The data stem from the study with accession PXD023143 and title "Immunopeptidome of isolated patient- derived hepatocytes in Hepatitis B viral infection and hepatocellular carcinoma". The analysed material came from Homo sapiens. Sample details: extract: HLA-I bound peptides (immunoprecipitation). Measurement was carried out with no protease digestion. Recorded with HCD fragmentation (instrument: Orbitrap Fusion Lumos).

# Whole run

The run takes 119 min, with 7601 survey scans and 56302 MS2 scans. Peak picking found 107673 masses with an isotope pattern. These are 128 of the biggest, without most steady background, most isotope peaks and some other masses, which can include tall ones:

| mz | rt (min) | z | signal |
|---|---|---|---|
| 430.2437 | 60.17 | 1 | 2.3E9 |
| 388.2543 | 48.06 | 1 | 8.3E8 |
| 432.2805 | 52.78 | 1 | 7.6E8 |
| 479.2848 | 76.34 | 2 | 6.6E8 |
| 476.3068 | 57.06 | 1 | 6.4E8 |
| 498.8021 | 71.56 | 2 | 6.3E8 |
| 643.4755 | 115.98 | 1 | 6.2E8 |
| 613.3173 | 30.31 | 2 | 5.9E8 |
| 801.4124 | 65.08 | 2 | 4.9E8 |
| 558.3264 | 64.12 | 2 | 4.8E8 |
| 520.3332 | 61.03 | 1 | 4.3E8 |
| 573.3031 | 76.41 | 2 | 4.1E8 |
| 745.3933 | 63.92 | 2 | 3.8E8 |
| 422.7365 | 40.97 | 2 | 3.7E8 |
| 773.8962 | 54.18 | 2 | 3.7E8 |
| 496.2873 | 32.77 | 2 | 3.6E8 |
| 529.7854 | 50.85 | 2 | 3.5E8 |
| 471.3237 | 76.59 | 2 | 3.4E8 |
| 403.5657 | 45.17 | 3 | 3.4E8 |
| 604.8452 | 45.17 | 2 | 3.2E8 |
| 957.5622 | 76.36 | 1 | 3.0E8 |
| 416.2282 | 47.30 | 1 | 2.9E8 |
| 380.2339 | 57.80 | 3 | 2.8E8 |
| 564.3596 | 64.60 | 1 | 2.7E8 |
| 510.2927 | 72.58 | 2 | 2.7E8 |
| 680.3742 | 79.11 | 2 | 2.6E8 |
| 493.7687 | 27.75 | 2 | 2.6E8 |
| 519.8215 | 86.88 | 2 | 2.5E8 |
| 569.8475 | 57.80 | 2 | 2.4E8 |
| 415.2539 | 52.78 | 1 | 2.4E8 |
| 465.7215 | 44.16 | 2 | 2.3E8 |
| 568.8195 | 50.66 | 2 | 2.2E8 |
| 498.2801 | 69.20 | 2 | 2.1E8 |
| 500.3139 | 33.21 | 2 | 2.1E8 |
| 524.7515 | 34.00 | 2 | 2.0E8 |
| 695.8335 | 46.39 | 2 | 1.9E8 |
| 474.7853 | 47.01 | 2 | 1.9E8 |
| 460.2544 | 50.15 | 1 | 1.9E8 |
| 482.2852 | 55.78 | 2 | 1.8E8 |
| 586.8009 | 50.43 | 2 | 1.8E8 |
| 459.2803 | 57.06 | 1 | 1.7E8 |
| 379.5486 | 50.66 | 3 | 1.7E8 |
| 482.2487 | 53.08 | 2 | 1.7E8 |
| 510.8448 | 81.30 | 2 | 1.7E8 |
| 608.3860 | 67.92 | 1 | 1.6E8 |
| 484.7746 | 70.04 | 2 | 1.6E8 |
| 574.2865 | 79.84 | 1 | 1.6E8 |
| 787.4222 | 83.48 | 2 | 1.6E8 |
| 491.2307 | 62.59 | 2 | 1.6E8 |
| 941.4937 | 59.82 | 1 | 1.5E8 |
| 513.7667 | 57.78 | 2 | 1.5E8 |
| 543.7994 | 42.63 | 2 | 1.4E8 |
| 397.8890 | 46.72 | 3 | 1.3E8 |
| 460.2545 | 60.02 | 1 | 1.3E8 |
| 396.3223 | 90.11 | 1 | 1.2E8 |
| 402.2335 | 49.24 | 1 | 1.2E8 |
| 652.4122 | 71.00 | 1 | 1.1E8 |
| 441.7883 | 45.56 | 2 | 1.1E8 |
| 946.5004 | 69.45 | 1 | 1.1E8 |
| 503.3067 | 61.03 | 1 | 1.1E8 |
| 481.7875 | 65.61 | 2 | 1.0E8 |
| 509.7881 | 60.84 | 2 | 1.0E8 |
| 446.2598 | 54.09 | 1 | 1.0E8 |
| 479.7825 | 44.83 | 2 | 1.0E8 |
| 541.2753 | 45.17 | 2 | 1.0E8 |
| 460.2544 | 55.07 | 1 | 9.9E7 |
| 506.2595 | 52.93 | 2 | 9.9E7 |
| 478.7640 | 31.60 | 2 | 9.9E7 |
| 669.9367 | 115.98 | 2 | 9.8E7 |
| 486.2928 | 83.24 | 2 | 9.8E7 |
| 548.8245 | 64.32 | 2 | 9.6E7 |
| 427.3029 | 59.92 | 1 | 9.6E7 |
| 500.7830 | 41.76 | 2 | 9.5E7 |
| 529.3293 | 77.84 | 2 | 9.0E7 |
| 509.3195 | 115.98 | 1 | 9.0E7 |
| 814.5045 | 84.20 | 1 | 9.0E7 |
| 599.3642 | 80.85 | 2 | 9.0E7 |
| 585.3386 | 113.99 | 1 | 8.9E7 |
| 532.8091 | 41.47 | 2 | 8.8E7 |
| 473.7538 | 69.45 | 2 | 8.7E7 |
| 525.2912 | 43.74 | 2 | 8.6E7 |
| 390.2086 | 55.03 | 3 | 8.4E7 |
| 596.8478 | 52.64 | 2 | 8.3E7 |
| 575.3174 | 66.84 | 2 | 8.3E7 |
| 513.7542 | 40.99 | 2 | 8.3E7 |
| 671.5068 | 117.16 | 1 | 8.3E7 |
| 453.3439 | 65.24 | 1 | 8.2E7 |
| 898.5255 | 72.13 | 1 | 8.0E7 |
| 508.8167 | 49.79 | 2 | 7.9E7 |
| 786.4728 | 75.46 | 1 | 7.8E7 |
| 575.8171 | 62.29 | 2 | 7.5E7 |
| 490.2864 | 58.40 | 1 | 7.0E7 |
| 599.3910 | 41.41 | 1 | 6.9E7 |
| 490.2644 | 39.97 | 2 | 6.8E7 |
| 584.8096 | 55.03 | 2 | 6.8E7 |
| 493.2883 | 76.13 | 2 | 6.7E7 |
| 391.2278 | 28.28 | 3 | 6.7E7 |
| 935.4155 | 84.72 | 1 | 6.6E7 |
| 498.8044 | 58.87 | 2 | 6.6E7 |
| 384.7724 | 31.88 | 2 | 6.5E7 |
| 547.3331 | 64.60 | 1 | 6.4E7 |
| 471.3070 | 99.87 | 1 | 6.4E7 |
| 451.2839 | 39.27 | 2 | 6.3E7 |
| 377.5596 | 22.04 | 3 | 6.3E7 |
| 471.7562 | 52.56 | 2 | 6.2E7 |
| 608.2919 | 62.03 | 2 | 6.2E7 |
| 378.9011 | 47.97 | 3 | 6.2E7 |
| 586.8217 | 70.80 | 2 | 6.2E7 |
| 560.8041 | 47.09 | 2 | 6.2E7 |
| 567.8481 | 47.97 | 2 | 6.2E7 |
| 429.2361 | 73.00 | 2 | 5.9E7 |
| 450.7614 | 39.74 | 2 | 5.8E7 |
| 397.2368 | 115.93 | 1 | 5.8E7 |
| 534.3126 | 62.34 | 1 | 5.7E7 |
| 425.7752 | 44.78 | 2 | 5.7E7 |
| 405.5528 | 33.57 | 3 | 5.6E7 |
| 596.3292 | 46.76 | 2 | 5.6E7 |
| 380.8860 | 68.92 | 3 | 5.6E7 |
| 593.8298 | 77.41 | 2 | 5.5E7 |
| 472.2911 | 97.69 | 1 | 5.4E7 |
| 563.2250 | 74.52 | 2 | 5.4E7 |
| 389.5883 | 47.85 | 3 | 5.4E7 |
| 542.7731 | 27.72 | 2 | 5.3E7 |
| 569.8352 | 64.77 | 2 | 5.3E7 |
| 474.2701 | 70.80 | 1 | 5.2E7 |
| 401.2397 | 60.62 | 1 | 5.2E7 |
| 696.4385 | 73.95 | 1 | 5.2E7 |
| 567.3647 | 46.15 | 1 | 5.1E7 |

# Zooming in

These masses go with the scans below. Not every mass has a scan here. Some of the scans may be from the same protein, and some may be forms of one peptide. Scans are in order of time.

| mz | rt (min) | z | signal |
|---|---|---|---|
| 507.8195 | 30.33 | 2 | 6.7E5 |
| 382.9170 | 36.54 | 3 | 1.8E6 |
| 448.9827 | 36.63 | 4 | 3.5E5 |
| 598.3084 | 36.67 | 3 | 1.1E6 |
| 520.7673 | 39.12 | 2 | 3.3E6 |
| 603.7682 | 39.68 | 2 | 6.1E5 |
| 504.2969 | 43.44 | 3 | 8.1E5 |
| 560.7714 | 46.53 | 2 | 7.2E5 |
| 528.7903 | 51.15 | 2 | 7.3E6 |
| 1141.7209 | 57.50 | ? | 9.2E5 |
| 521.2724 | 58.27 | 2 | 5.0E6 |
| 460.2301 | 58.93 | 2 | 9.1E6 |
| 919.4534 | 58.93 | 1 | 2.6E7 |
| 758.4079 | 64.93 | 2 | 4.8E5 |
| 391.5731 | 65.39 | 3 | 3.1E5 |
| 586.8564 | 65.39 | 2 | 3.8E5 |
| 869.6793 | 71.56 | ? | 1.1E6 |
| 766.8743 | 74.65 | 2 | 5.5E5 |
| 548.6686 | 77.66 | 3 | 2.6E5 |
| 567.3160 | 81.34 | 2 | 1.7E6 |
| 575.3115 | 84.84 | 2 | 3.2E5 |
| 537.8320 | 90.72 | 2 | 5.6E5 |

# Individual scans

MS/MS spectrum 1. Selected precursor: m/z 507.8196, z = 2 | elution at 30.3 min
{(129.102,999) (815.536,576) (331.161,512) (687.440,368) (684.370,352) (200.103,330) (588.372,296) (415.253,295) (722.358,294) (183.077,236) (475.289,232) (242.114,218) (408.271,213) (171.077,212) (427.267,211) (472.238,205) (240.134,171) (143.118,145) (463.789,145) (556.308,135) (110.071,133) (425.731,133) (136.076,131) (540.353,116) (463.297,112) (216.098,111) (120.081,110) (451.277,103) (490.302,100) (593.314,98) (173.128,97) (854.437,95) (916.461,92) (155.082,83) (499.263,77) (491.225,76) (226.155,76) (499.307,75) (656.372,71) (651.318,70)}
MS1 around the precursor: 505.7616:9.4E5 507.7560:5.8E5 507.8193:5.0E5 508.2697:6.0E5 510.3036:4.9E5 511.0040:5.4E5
Identified fragments:
475.289 y4
588.372 y5 +I
687.440 y6 +V
815.536 y7 +K
408.271 y7 2+
200.103 b2 +AQ
427.267 b4 +KV
540.353 b5 +I
463.297 y8-H2O 2+
463.789 y8-NH3 2+
183.077 b2-NH3
499.307 parent-NH3 2+
Top candidate: AQKVIKSQL
How sure: 99%
From: Nucleic acid dioxygenase ALKBH1 (ALKBH1, Q13686)

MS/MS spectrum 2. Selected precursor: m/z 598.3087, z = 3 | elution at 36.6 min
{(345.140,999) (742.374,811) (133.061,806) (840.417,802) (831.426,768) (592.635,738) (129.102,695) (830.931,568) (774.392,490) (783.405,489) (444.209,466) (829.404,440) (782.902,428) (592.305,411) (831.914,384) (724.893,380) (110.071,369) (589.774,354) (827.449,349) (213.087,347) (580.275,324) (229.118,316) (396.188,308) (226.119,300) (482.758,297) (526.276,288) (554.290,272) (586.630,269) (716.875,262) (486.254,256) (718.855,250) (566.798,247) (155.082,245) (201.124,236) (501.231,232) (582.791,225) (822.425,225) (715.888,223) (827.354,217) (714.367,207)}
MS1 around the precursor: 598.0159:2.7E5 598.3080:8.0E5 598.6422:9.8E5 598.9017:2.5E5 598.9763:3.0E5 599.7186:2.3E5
Identified fragments:
133.061 y1 +N
345.140 y3 +PD
742.374 y7
829.404 y8 +S
718.855 y13 2+
782.902 y14 2+ +K
840.417 y15 2+ +D
229.118 b2 +ID
486.254 b4 +KE
827.449 b7 +LID
482.758 b8 2+ +H
526.276 b9 2+ +S
724.893 b13 2+
830.931 b15 2+ +PD
774.392 y14-NH3 2+
715.888 b13-H2O 2+
822.425 b15-NH3 2+
201.124 a2
592.305 parent-H2O 3+
592.635 parent-NH3 3+
213.087 PD internal
110.071 imm H
783.405 y14 2+ iso1
831.426 b15 2+ iso1
Top candidate: IDKELIDHSPKATPDN
How sure: 99%
From: NADH dehydrogenase [ubiquinone] 1 beta subcomplex subunit 5, mitochondrial (NDUFB5, O43674)

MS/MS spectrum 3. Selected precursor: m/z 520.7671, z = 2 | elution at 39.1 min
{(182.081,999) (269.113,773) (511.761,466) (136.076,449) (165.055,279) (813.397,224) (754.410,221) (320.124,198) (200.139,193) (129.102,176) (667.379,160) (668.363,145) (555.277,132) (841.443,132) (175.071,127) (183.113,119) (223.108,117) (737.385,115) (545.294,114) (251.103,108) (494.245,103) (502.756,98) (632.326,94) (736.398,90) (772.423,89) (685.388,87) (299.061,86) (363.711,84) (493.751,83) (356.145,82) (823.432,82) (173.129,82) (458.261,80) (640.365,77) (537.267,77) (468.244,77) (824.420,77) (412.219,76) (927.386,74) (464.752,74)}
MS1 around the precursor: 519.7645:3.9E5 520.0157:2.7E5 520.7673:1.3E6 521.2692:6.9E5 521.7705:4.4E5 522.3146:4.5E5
Identified fragments:
182.081 y1 +Y
269.113 y2 +S
356.145 y3 +S
813.397 y7
685.388 b6
772.423 b7 +S
251.103 y2-H2O
468.244 b4-NH3
555.277 b5-NH3
667.379 b6-H2O
668.363 b6-NH3
754.410 b7-H2O
841.443 b8-H2O
200.139 a2
511.761 parent-H2O 2+
175.071 SS internal
458.261 KESL internal
136.076 imm Y
Top candidate: QVKESLSSY
How sure: 99%
From: Apolipoprotein C-II (APOC2, P02655)

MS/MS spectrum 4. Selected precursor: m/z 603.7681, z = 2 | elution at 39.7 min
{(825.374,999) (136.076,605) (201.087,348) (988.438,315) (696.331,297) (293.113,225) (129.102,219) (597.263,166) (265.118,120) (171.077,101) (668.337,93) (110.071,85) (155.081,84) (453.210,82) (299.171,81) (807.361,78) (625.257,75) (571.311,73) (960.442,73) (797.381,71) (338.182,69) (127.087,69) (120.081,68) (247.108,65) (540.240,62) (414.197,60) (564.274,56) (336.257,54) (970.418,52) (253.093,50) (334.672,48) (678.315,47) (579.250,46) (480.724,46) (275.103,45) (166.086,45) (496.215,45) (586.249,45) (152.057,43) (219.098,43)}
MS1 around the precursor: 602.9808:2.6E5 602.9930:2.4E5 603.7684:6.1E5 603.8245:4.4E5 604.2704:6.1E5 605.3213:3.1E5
Identified fragments:
219.098 y2 +EA
338.182 b3 +SLH
453.210 b4 +D
540.240 b5 +S
597.263 b6 +G
696.331 b7 +V
825.374 b8 +E
988.438 b9 +Y
201.087 y2-H2O
579.250 b6-H2O
678.315 b7-H2O
807.361 b8-H2O
970.418 b9-H2O
668.337 a7
797.381 a8
960.442 a9
253.093 HD internal
265.118 EY-CO internal
275.103 EY-H2O internal
293.113 EY internal
110.071 imm H
136.076 imm Y
Top candidate: SLHDSGVEYEA
How sure: 99%
From: Sodium-coupled neutral amino acid transporter 4 (SLC38A4, Q969I6)

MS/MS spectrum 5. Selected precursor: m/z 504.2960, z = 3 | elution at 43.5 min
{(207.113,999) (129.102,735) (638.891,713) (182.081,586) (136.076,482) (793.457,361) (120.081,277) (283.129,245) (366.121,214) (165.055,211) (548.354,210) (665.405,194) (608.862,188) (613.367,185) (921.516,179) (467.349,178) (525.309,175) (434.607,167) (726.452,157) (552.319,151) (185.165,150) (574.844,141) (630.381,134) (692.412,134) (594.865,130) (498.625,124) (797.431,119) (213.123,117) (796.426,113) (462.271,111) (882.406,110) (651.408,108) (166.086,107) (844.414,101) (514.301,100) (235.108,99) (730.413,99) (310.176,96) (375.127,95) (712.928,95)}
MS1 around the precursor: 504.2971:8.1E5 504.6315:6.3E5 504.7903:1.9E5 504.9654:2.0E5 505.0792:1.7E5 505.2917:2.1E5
Identified fragments:
182.081 y1 +Y
692.412 y5
793.457 y6 +T
921.516 y7 +Q
525.309 y8 2+ +K
574.844 y9 2+ +V
638.891 y10 2+ +K
235.108 b2 +SF
462.271 b4 +KV
552.319 b9 2+
608.862 b10 2+ +I
665.405 b11 2+ +L
630.381 y10-NH3 2+
207.113 a2
498.625 parent-NH3 3+
120.081 imm F
136.076 imm Y
Top candidate: SFKVKQTQRILY
How sure: 99%
From: Glycine N-acyltransferase (GLYAT, Q6IB77)

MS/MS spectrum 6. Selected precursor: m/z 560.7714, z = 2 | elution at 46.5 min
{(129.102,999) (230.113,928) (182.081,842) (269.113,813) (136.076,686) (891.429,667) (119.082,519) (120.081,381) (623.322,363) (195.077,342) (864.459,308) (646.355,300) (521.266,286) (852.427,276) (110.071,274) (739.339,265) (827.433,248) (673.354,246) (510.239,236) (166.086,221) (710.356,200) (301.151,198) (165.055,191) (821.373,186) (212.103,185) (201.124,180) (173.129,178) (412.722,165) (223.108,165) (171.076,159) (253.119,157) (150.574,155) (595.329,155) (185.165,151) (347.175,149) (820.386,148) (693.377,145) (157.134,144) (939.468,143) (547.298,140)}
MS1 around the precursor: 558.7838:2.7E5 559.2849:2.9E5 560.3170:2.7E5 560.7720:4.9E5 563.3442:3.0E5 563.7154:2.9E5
Identified fragments:
182.081 y1 +Y
269.113 y2 +S
673.354 y5 +KYL
820.386 y6 +M(ox)
891.429 y7 +A
230.113 b2 +TQ
301.151 b3 +A
739.339 b6 +M(ox)KY
852.427 b7 +L
939.468 b8 +S
827.433 y7-CH4SO
212.103 b2-H2O
173.129 LS-CO internal
201.124 LS internal
347.175 AM(ox)K internal
510.239 AM(ox)KY internal
136.076 imm Y
Top candidate: TQAM(ox)KYLSY
How sure: 99%
From: Lipid scramblase CLPTM1L (CLPTM1L, Q96KA5)

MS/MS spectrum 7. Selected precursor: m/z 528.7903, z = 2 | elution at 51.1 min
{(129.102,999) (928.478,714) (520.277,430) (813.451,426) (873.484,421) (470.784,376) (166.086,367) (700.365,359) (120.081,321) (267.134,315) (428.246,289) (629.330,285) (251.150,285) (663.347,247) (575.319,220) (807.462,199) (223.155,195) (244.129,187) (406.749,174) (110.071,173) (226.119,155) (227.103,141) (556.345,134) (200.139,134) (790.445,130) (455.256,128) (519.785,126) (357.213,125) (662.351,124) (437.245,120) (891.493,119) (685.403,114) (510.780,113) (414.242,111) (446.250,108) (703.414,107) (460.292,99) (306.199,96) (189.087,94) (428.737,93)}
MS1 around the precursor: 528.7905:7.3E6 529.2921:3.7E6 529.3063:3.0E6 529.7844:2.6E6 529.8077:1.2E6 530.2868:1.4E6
Identified fragments:
166.086 y1 +F
267.134 y2 +T
629.330 y5 +KFS
700.365 y6 +A
813.451 y7 +L
928.478 y8 +D
244.129 b2 +KD
357.213 b3 +L
428.246 b4 +A
556.345 b5 +K
703.414 b6 +F
790.445 b7 +S
891.493 b8 +T
446.250 b8 2+
226.119 b2-H2O
227.103 b2-NH3
685.403 b6-H2O
873.484 b8-H2O
437.245 b8-H2O 2+
519.785 parent-H2O 2+
520.277 parent-NH3 2+
189.087 ST internal
200.139 AK internal
460.292 LAKF internal
120.081 imm F
Top candidate: KDLAKFSTF
How sure: 99%
From: Biogenesis of lysosome-related organelles complex 1 subunit 5 (BLOC1S5, Q8TDH9)

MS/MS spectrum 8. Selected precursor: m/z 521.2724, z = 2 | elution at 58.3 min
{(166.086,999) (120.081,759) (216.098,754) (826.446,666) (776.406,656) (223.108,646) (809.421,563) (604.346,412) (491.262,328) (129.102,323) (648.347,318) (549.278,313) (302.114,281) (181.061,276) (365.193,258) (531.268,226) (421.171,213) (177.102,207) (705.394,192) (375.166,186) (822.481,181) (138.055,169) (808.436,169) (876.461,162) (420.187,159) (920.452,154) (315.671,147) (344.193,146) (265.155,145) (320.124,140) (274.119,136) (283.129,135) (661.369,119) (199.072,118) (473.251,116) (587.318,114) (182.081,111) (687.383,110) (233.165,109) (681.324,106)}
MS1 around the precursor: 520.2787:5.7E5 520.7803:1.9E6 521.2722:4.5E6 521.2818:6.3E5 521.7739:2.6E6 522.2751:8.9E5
Identified fragments:
166.086 y1 +F
223.108 y2 +G
826.446 y7
216.098 b2 +SQ
344.193 b3 +K
491.262 b4 +F
604.346 b5 +L
705.394 b6 +T
876.461 b8 +NG
320.124 y3-NH3
420.187 y4-H2O
421.171 y4-NH3
681.324 y6-NH3
808.436 y7-H2O
809.421 y7-NH3
199.072 b2-NH3
473.251 b4-H2O
587.318 b5-NH3
687.383 b6-H2O
120.081 imm F
Top candidate: SQKFLTNGF
How sure: 99%
From: Sodium-coupled neutral amino acid transporter 4 (SLC38A4, Q969I6)

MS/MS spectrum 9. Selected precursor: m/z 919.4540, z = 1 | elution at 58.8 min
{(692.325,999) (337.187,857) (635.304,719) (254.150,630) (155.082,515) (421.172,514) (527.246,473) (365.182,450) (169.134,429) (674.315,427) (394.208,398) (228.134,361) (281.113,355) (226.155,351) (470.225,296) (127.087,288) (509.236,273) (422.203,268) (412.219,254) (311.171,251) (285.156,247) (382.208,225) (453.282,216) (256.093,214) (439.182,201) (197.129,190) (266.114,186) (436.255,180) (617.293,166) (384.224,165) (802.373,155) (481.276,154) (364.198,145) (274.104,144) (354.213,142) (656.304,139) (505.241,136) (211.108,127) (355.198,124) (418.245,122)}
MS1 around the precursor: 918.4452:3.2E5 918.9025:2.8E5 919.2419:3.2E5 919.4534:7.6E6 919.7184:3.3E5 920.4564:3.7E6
Identified fragments:
281.113 y2 +DF
439.182 y4 +GT
635.304 y6 +PV
692.325 y7 +G
228.134 b2 +VQ
285.156 b3 +G
382.208 b4 +P
481.276 b5 +V
421.172 y4-H2O
617.293 y6-H2O
674.315 y7-H2O
802.373 y8-H2O
364.198 b4-H2O
365.182 b4-NH3
354.213 a4
453.282 a5
127.087 GP-CO internal
155.082 GP internal
169.134 PV-CO internal
197.129 PV internal
254.150 GPV internal
256.093 GTD-H2O internal
274.104 GTD internal
311.171 GPVG internal
355.198 PVGT internal
470.225 PVGTD internal
Top candidate: VQGPVGTDF
How sure: 99%
From: BUB3-interacting and GLEBS motif-containing protein ZNF207 (ZNF207, O43670)

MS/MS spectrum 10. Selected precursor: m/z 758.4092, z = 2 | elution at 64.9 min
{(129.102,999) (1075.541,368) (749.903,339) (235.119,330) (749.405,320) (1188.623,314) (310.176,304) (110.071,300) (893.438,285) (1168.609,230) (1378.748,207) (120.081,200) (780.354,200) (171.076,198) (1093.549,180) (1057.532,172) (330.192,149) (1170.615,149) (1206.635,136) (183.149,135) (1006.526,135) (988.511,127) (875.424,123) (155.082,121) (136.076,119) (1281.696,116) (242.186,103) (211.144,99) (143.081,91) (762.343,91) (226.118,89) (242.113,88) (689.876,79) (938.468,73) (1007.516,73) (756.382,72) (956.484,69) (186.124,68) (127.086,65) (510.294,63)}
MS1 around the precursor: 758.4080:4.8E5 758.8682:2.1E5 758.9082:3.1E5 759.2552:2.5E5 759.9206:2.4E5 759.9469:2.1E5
Identified fragments:
310.176 y2 +KY
510.294 y4 +SL
1168.609 y10
1281.696 y11 +I
1378.748 y12 +P
689.876 y12 2+
235.119 b2 +HP
780.354 b7
893.438 b8 +L
1006.526 b9 +L
1093.549 b10 +S
1206.635 b11 +L
330.192 b3-H2O
762.343 b7-H2O
875.424 b8-H2O
988.511 b9-H2O
1075.541 b10-H2O
1188.623 b11-H2O
749.405 parent-H2O 2+
183.149 PI-CO internal
211.144 PI internal
242.186 LK internal
110.071 imm H
136.076 imm Y
749.903 parent-H2O 2+ iso1
Top candidate: HPISSEELLSLKY
How sure: 99%
From: Protein C-ets-1 (ETS1, P14921)

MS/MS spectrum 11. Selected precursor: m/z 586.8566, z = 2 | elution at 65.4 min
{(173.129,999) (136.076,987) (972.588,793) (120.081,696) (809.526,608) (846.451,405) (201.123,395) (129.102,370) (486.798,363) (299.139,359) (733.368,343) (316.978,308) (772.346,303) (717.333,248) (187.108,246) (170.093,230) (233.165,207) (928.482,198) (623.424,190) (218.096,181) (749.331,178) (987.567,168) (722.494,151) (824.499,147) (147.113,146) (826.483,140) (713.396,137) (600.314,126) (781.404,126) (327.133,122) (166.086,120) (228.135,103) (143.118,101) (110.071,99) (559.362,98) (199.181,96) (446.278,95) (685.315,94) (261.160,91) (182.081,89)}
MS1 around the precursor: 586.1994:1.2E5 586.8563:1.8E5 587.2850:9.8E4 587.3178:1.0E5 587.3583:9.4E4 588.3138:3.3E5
Identified fragments:
147.113 y1 +K
623.424 y5
722.494 y6 +V
809.526 y7 +S
972.588 y8 +Y
486.798 y8 2+
201.123 b2 +SL
129.102 y1-H2O
173.129 a2
187.108 SV internal
110.071 imm H
136.076 imm Y
Top candidate: SLYSVHLLLK
How sure: 99%
From: Sodium-coupled neutral amino acid transporter 4 (SLC38A4, Q969I6) (or a close relative)

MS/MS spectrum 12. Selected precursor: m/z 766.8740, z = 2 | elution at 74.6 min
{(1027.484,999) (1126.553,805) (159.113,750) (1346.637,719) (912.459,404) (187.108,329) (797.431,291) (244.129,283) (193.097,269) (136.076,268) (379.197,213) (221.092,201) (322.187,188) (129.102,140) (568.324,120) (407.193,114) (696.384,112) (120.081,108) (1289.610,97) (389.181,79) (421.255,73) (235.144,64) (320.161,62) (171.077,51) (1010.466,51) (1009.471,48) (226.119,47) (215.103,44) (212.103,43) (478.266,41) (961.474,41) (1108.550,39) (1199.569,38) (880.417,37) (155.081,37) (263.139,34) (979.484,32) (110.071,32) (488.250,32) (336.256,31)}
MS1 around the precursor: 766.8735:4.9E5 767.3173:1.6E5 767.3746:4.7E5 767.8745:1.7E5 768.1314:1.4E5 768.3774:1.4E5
Identified fragments:
322.187 y2 +RF
421.255 y3 +V
568.324 y4 +F
696.384 y5 +Q
797.431 y6 +T
912.459 y7 +D
1027.484 y8 +D
1126.553 y9 +V
1289.610 y10 +Y
1346.637 y11 +G
187.108 b2 +SV
244.129 b3 +G
407.193 b4 +Y
1009.471 y8-H2O
1010.466 y8-NH3
1108.550 y9-H2O
226.119 b3-H2O
389.181 b4-H2O
488.250 b5-H2O
159.113 a2
379.197 a4
193.097 GY-CO internal
215.103 VD internal
221.092 GY internal
235.144 YV-CO internal
263.139 YV internal
320.161 VGY internal
120.081 imm F
136.076 imm Y
Top candidate: SVGYVDDTQFVRF
How sure: 99%
From: HLA class I histocompatibility antigen, B alpha chain (HLA-B, P01889) (or a close relative)

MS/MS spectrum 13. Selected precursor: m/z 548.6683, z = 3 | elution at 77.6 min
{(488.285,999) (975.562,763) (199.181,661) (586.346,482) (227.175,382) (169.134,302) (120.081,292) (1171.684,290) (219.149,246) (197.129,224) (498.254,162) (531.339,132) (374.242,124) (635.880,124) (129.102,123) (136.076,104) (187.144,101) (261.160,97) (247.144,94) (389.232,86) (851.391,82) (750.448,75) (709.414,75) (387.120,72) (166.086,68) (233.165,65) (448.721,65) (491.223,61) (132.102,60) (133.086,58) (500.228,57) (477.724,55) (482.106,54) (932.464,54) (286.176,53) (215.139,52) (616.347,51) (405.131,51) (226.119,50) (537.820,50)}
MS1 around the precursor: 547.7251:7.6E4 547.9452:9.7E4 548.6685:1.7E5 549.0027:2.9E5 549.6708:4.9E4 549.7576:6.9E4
Identified fragments:
750.448 y6
975.562 y8 +PQ
488.285 y8 2+
537.820 y9 2+ +V
1171.684 y10 +P
586.346 y10 2+
635.880 y11 2+ +V
709.414 y12 2+ +F
227.175 b2 +II
374.242 b3 +F
129.102 y1-H2O
199.181 a2
169.134 VP-CO internal
197.129 VP internal
219.149 FV-CO internal
226.119 PQ internal
233.165 IF-CO internal
247.144 FV internal
261.160 IF internal
120.081 imm F
Top candidate: IIFVPVPQLKSFQK
How sure: 90%
From: Small ribosomal subunit protein eS7 (RPS7, P62081)

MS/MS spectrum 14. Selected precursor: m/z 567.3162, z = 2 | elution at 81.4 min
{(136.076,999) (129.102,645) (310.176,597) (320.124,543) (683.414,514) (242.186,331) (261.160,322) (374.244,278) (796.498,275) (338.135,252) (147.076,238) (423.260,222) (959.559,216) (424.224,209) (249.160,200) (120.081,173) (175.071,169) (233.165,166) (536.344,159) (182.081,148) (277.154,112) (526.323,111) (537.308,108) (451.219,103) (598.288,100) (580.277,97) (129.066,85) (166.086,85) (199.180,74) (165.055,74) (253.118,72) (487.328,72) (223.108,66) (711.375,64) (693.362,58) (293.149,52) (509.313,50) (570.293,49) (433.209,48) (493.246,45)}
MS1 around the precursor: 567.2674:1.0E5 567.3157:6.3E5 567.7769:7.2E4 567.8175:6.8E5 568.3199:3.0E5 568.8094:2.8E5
Identified fragments:
182.081 y1 +Y
310.176 y2 +K
423.260 y3 +I
536.344 y4 +I
683.414 y5 +F
796.498 y6 +L
959.559 y7 +Y
175.071 b2 +SS
338.135 b3 +Y
451.219 b4 +L
598.288 b5 +F
711.375 b6 +I
293.149 y2-NH3
320.124 b3-H2O
433.209 b4-H2O
580.277 b5-H2O
693.362 b6-H2O
147.076 a2
570.293 a5
233.165 LF-CO internal
242.186 IK internal
249.160 YL-CO internal
261.160 LF internal
277.154 YL internal
374.244 LFI internal
424.224 YLF internal
487.328 LFII internal
537.308 YLFI internal
120.081 imm F
136.076 imm Y
Top candidate: SSYLFIIKY
How sure: 99%
From: Sodium-coupled neutral amino acid transporter 4 (SLC38A4, Q969I6)

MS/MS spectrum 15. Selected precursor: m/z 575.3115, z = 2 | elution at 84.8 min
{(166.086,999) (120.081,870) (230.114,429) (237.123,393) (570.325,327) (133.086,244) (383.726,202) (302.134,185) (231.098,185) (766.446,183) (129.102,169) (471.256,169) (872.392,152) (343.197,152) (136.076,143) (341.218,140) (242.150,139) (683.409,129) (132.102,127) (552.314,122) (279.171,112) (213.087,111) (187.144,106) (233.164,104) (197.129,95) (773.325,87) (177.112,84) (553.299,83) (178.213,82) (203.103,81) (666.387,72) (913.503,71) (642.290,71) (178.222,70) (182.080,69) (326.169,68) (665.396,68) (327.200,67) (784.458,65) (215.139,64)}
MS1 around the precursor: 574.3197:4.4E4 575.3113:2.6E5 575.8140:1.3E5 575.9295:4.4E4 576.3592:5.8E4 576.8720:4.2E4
Identified fragments:
166.086 y1 +F
237.123 y2 +A
230.114 b2 +TQ
343.197 b3 +L
471.256 b4 +Q
570.325 b5 +V
683.409 b6 +L
784.458 b7 +T
913.503 b8 +E
213.087 b2-NH3
326.169 b3-NH3
552.314 b5-H2O
553.299 b5-NH3
665.396 b6-H2O
666.387 b6-NH3
766.446 b7-H2O
187.144 LT-CO internal
197.129 LT-H2O internal
203.103 TE-CO internal
215.139 LT internal
231.098 TE internal
242.150 QL internal
302.134 TEA internal
341.218 LQV internal
120.081 imm F
Top candidate: TQLQVLTEAF
How sure: 99%
From: Peflin (PEF1, Q9UBV8)

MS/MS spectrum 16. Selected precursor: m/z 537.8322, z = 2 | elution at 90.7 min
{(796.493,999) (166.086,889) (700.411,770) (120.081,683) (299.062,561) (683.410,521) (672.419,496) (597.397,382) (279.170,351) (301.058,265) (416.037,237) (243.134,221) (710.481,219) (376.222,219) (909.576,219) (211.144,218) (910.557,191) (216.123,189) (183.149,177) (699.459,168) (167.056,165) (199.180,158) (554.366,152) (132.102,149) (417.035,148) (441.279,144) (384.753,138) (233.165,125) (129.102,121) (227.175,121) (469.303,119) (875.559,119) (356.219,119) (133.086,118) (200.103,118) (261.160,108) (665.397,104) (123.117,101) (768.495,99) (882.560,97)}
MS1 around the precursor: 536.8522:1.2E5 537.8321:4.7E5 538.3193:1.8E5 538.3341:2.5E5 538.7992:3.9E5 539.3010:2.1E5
Identified fragments:
166.086 y1 +F
279.170 y2 +L
875.559 y7
200.103 b2 +AQ
441.279 b4 +KL
554.366 b5 +L
683.410 b6 +E
796.493 b7 +L
909.576 b8 +L
261.160 y2-H2O
665.397 b6-H2O
768.495 a7
199.180 LL-CO internal
227.175 LL internal
243.134 LE internal
356.219 LLE internal
469.303 LLEL internal
120.081 imm F
Top candidate: AQKLLELLF
How sure: 99%
From: Transmembrane protein 53 (TMEM53, Q6P2H8)

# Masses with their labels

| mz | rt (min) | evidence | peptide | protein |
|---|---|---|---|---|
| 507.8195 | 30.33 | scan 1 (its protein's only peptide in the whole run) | AQKVIKSQL | ALKBH1 (rests on one peptide) |
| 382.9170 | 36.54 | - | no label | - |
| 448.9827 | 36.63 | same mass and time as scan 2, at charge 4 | IDKELIDHSPKATPDN | NDUFB5 |
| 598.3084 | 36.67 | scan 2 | IDKELIDHSPKATPDN | NDUFB5 |
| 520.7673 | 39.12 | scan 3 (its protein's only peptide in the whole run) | QVKESLSSY | APOC2 (rests on one peptide) |
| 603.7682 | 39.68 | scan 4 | SLHDSGVEYEA | SLC38A4 |
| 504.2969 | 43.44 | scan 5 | SFKVKQTQRILY | GLYAT |
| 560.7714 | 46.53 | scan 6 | TQAM(ox)KYLSY | CLPTM1L |
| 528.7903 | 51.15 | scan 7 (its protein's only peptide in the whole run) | KDLAKFSTF | BLOC1S5 (rests on one peptide) |
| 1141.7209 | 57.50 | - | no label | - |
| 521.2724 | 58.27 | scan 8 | SQKFLTNGF | SLC38A4 |
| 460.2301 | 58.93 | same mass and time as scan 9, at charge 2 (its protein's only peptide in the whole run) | VQGPVGTDF | ZNF207 (rests on one peptide) |
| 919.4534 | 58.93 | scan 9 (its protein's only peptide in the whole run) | VQGPVGTDF | ZNF207 (rests on one peptide) |
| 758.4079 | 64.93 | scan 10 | HPISSEELLSLKY | ETS1 |
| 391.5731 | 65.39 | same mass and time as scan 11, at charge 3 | SLYSVHLLLK | SLC38A4 (or a close relative) |
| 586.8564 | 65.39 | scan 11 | SLYSVHLLLK | SLC38A4 (or a close relative) |
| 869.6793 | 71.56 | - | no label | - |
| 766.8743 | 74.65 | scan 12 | SVGYVDDTQFVRF | HLA-B (or a close relative) |
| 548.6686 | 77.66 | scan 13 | IIFVPVPQLKSFQK | RPS7 |
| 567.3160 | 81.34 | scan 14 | SSYLFIIKY | SLC38A4 |
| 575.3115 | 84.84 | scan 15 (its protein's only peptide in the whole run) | TQLQVLTEAF | PEF1 (rests on one peptide) |
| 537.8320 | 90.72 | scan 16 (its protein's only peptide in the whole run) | AQKLLELLF | TMEM53 (rests on one peptide) |

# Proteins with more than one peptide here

- Scans 4, 8, 11 and 14: 4 peptides of Sodium-coupled neutral amino acid transporter 4 (SLC38A4, Q969I6). These scans cover residues 49-57, 119-128, 167-175 and 305-315 of its 547 residues. 1 of the peptides could also come from a close relative.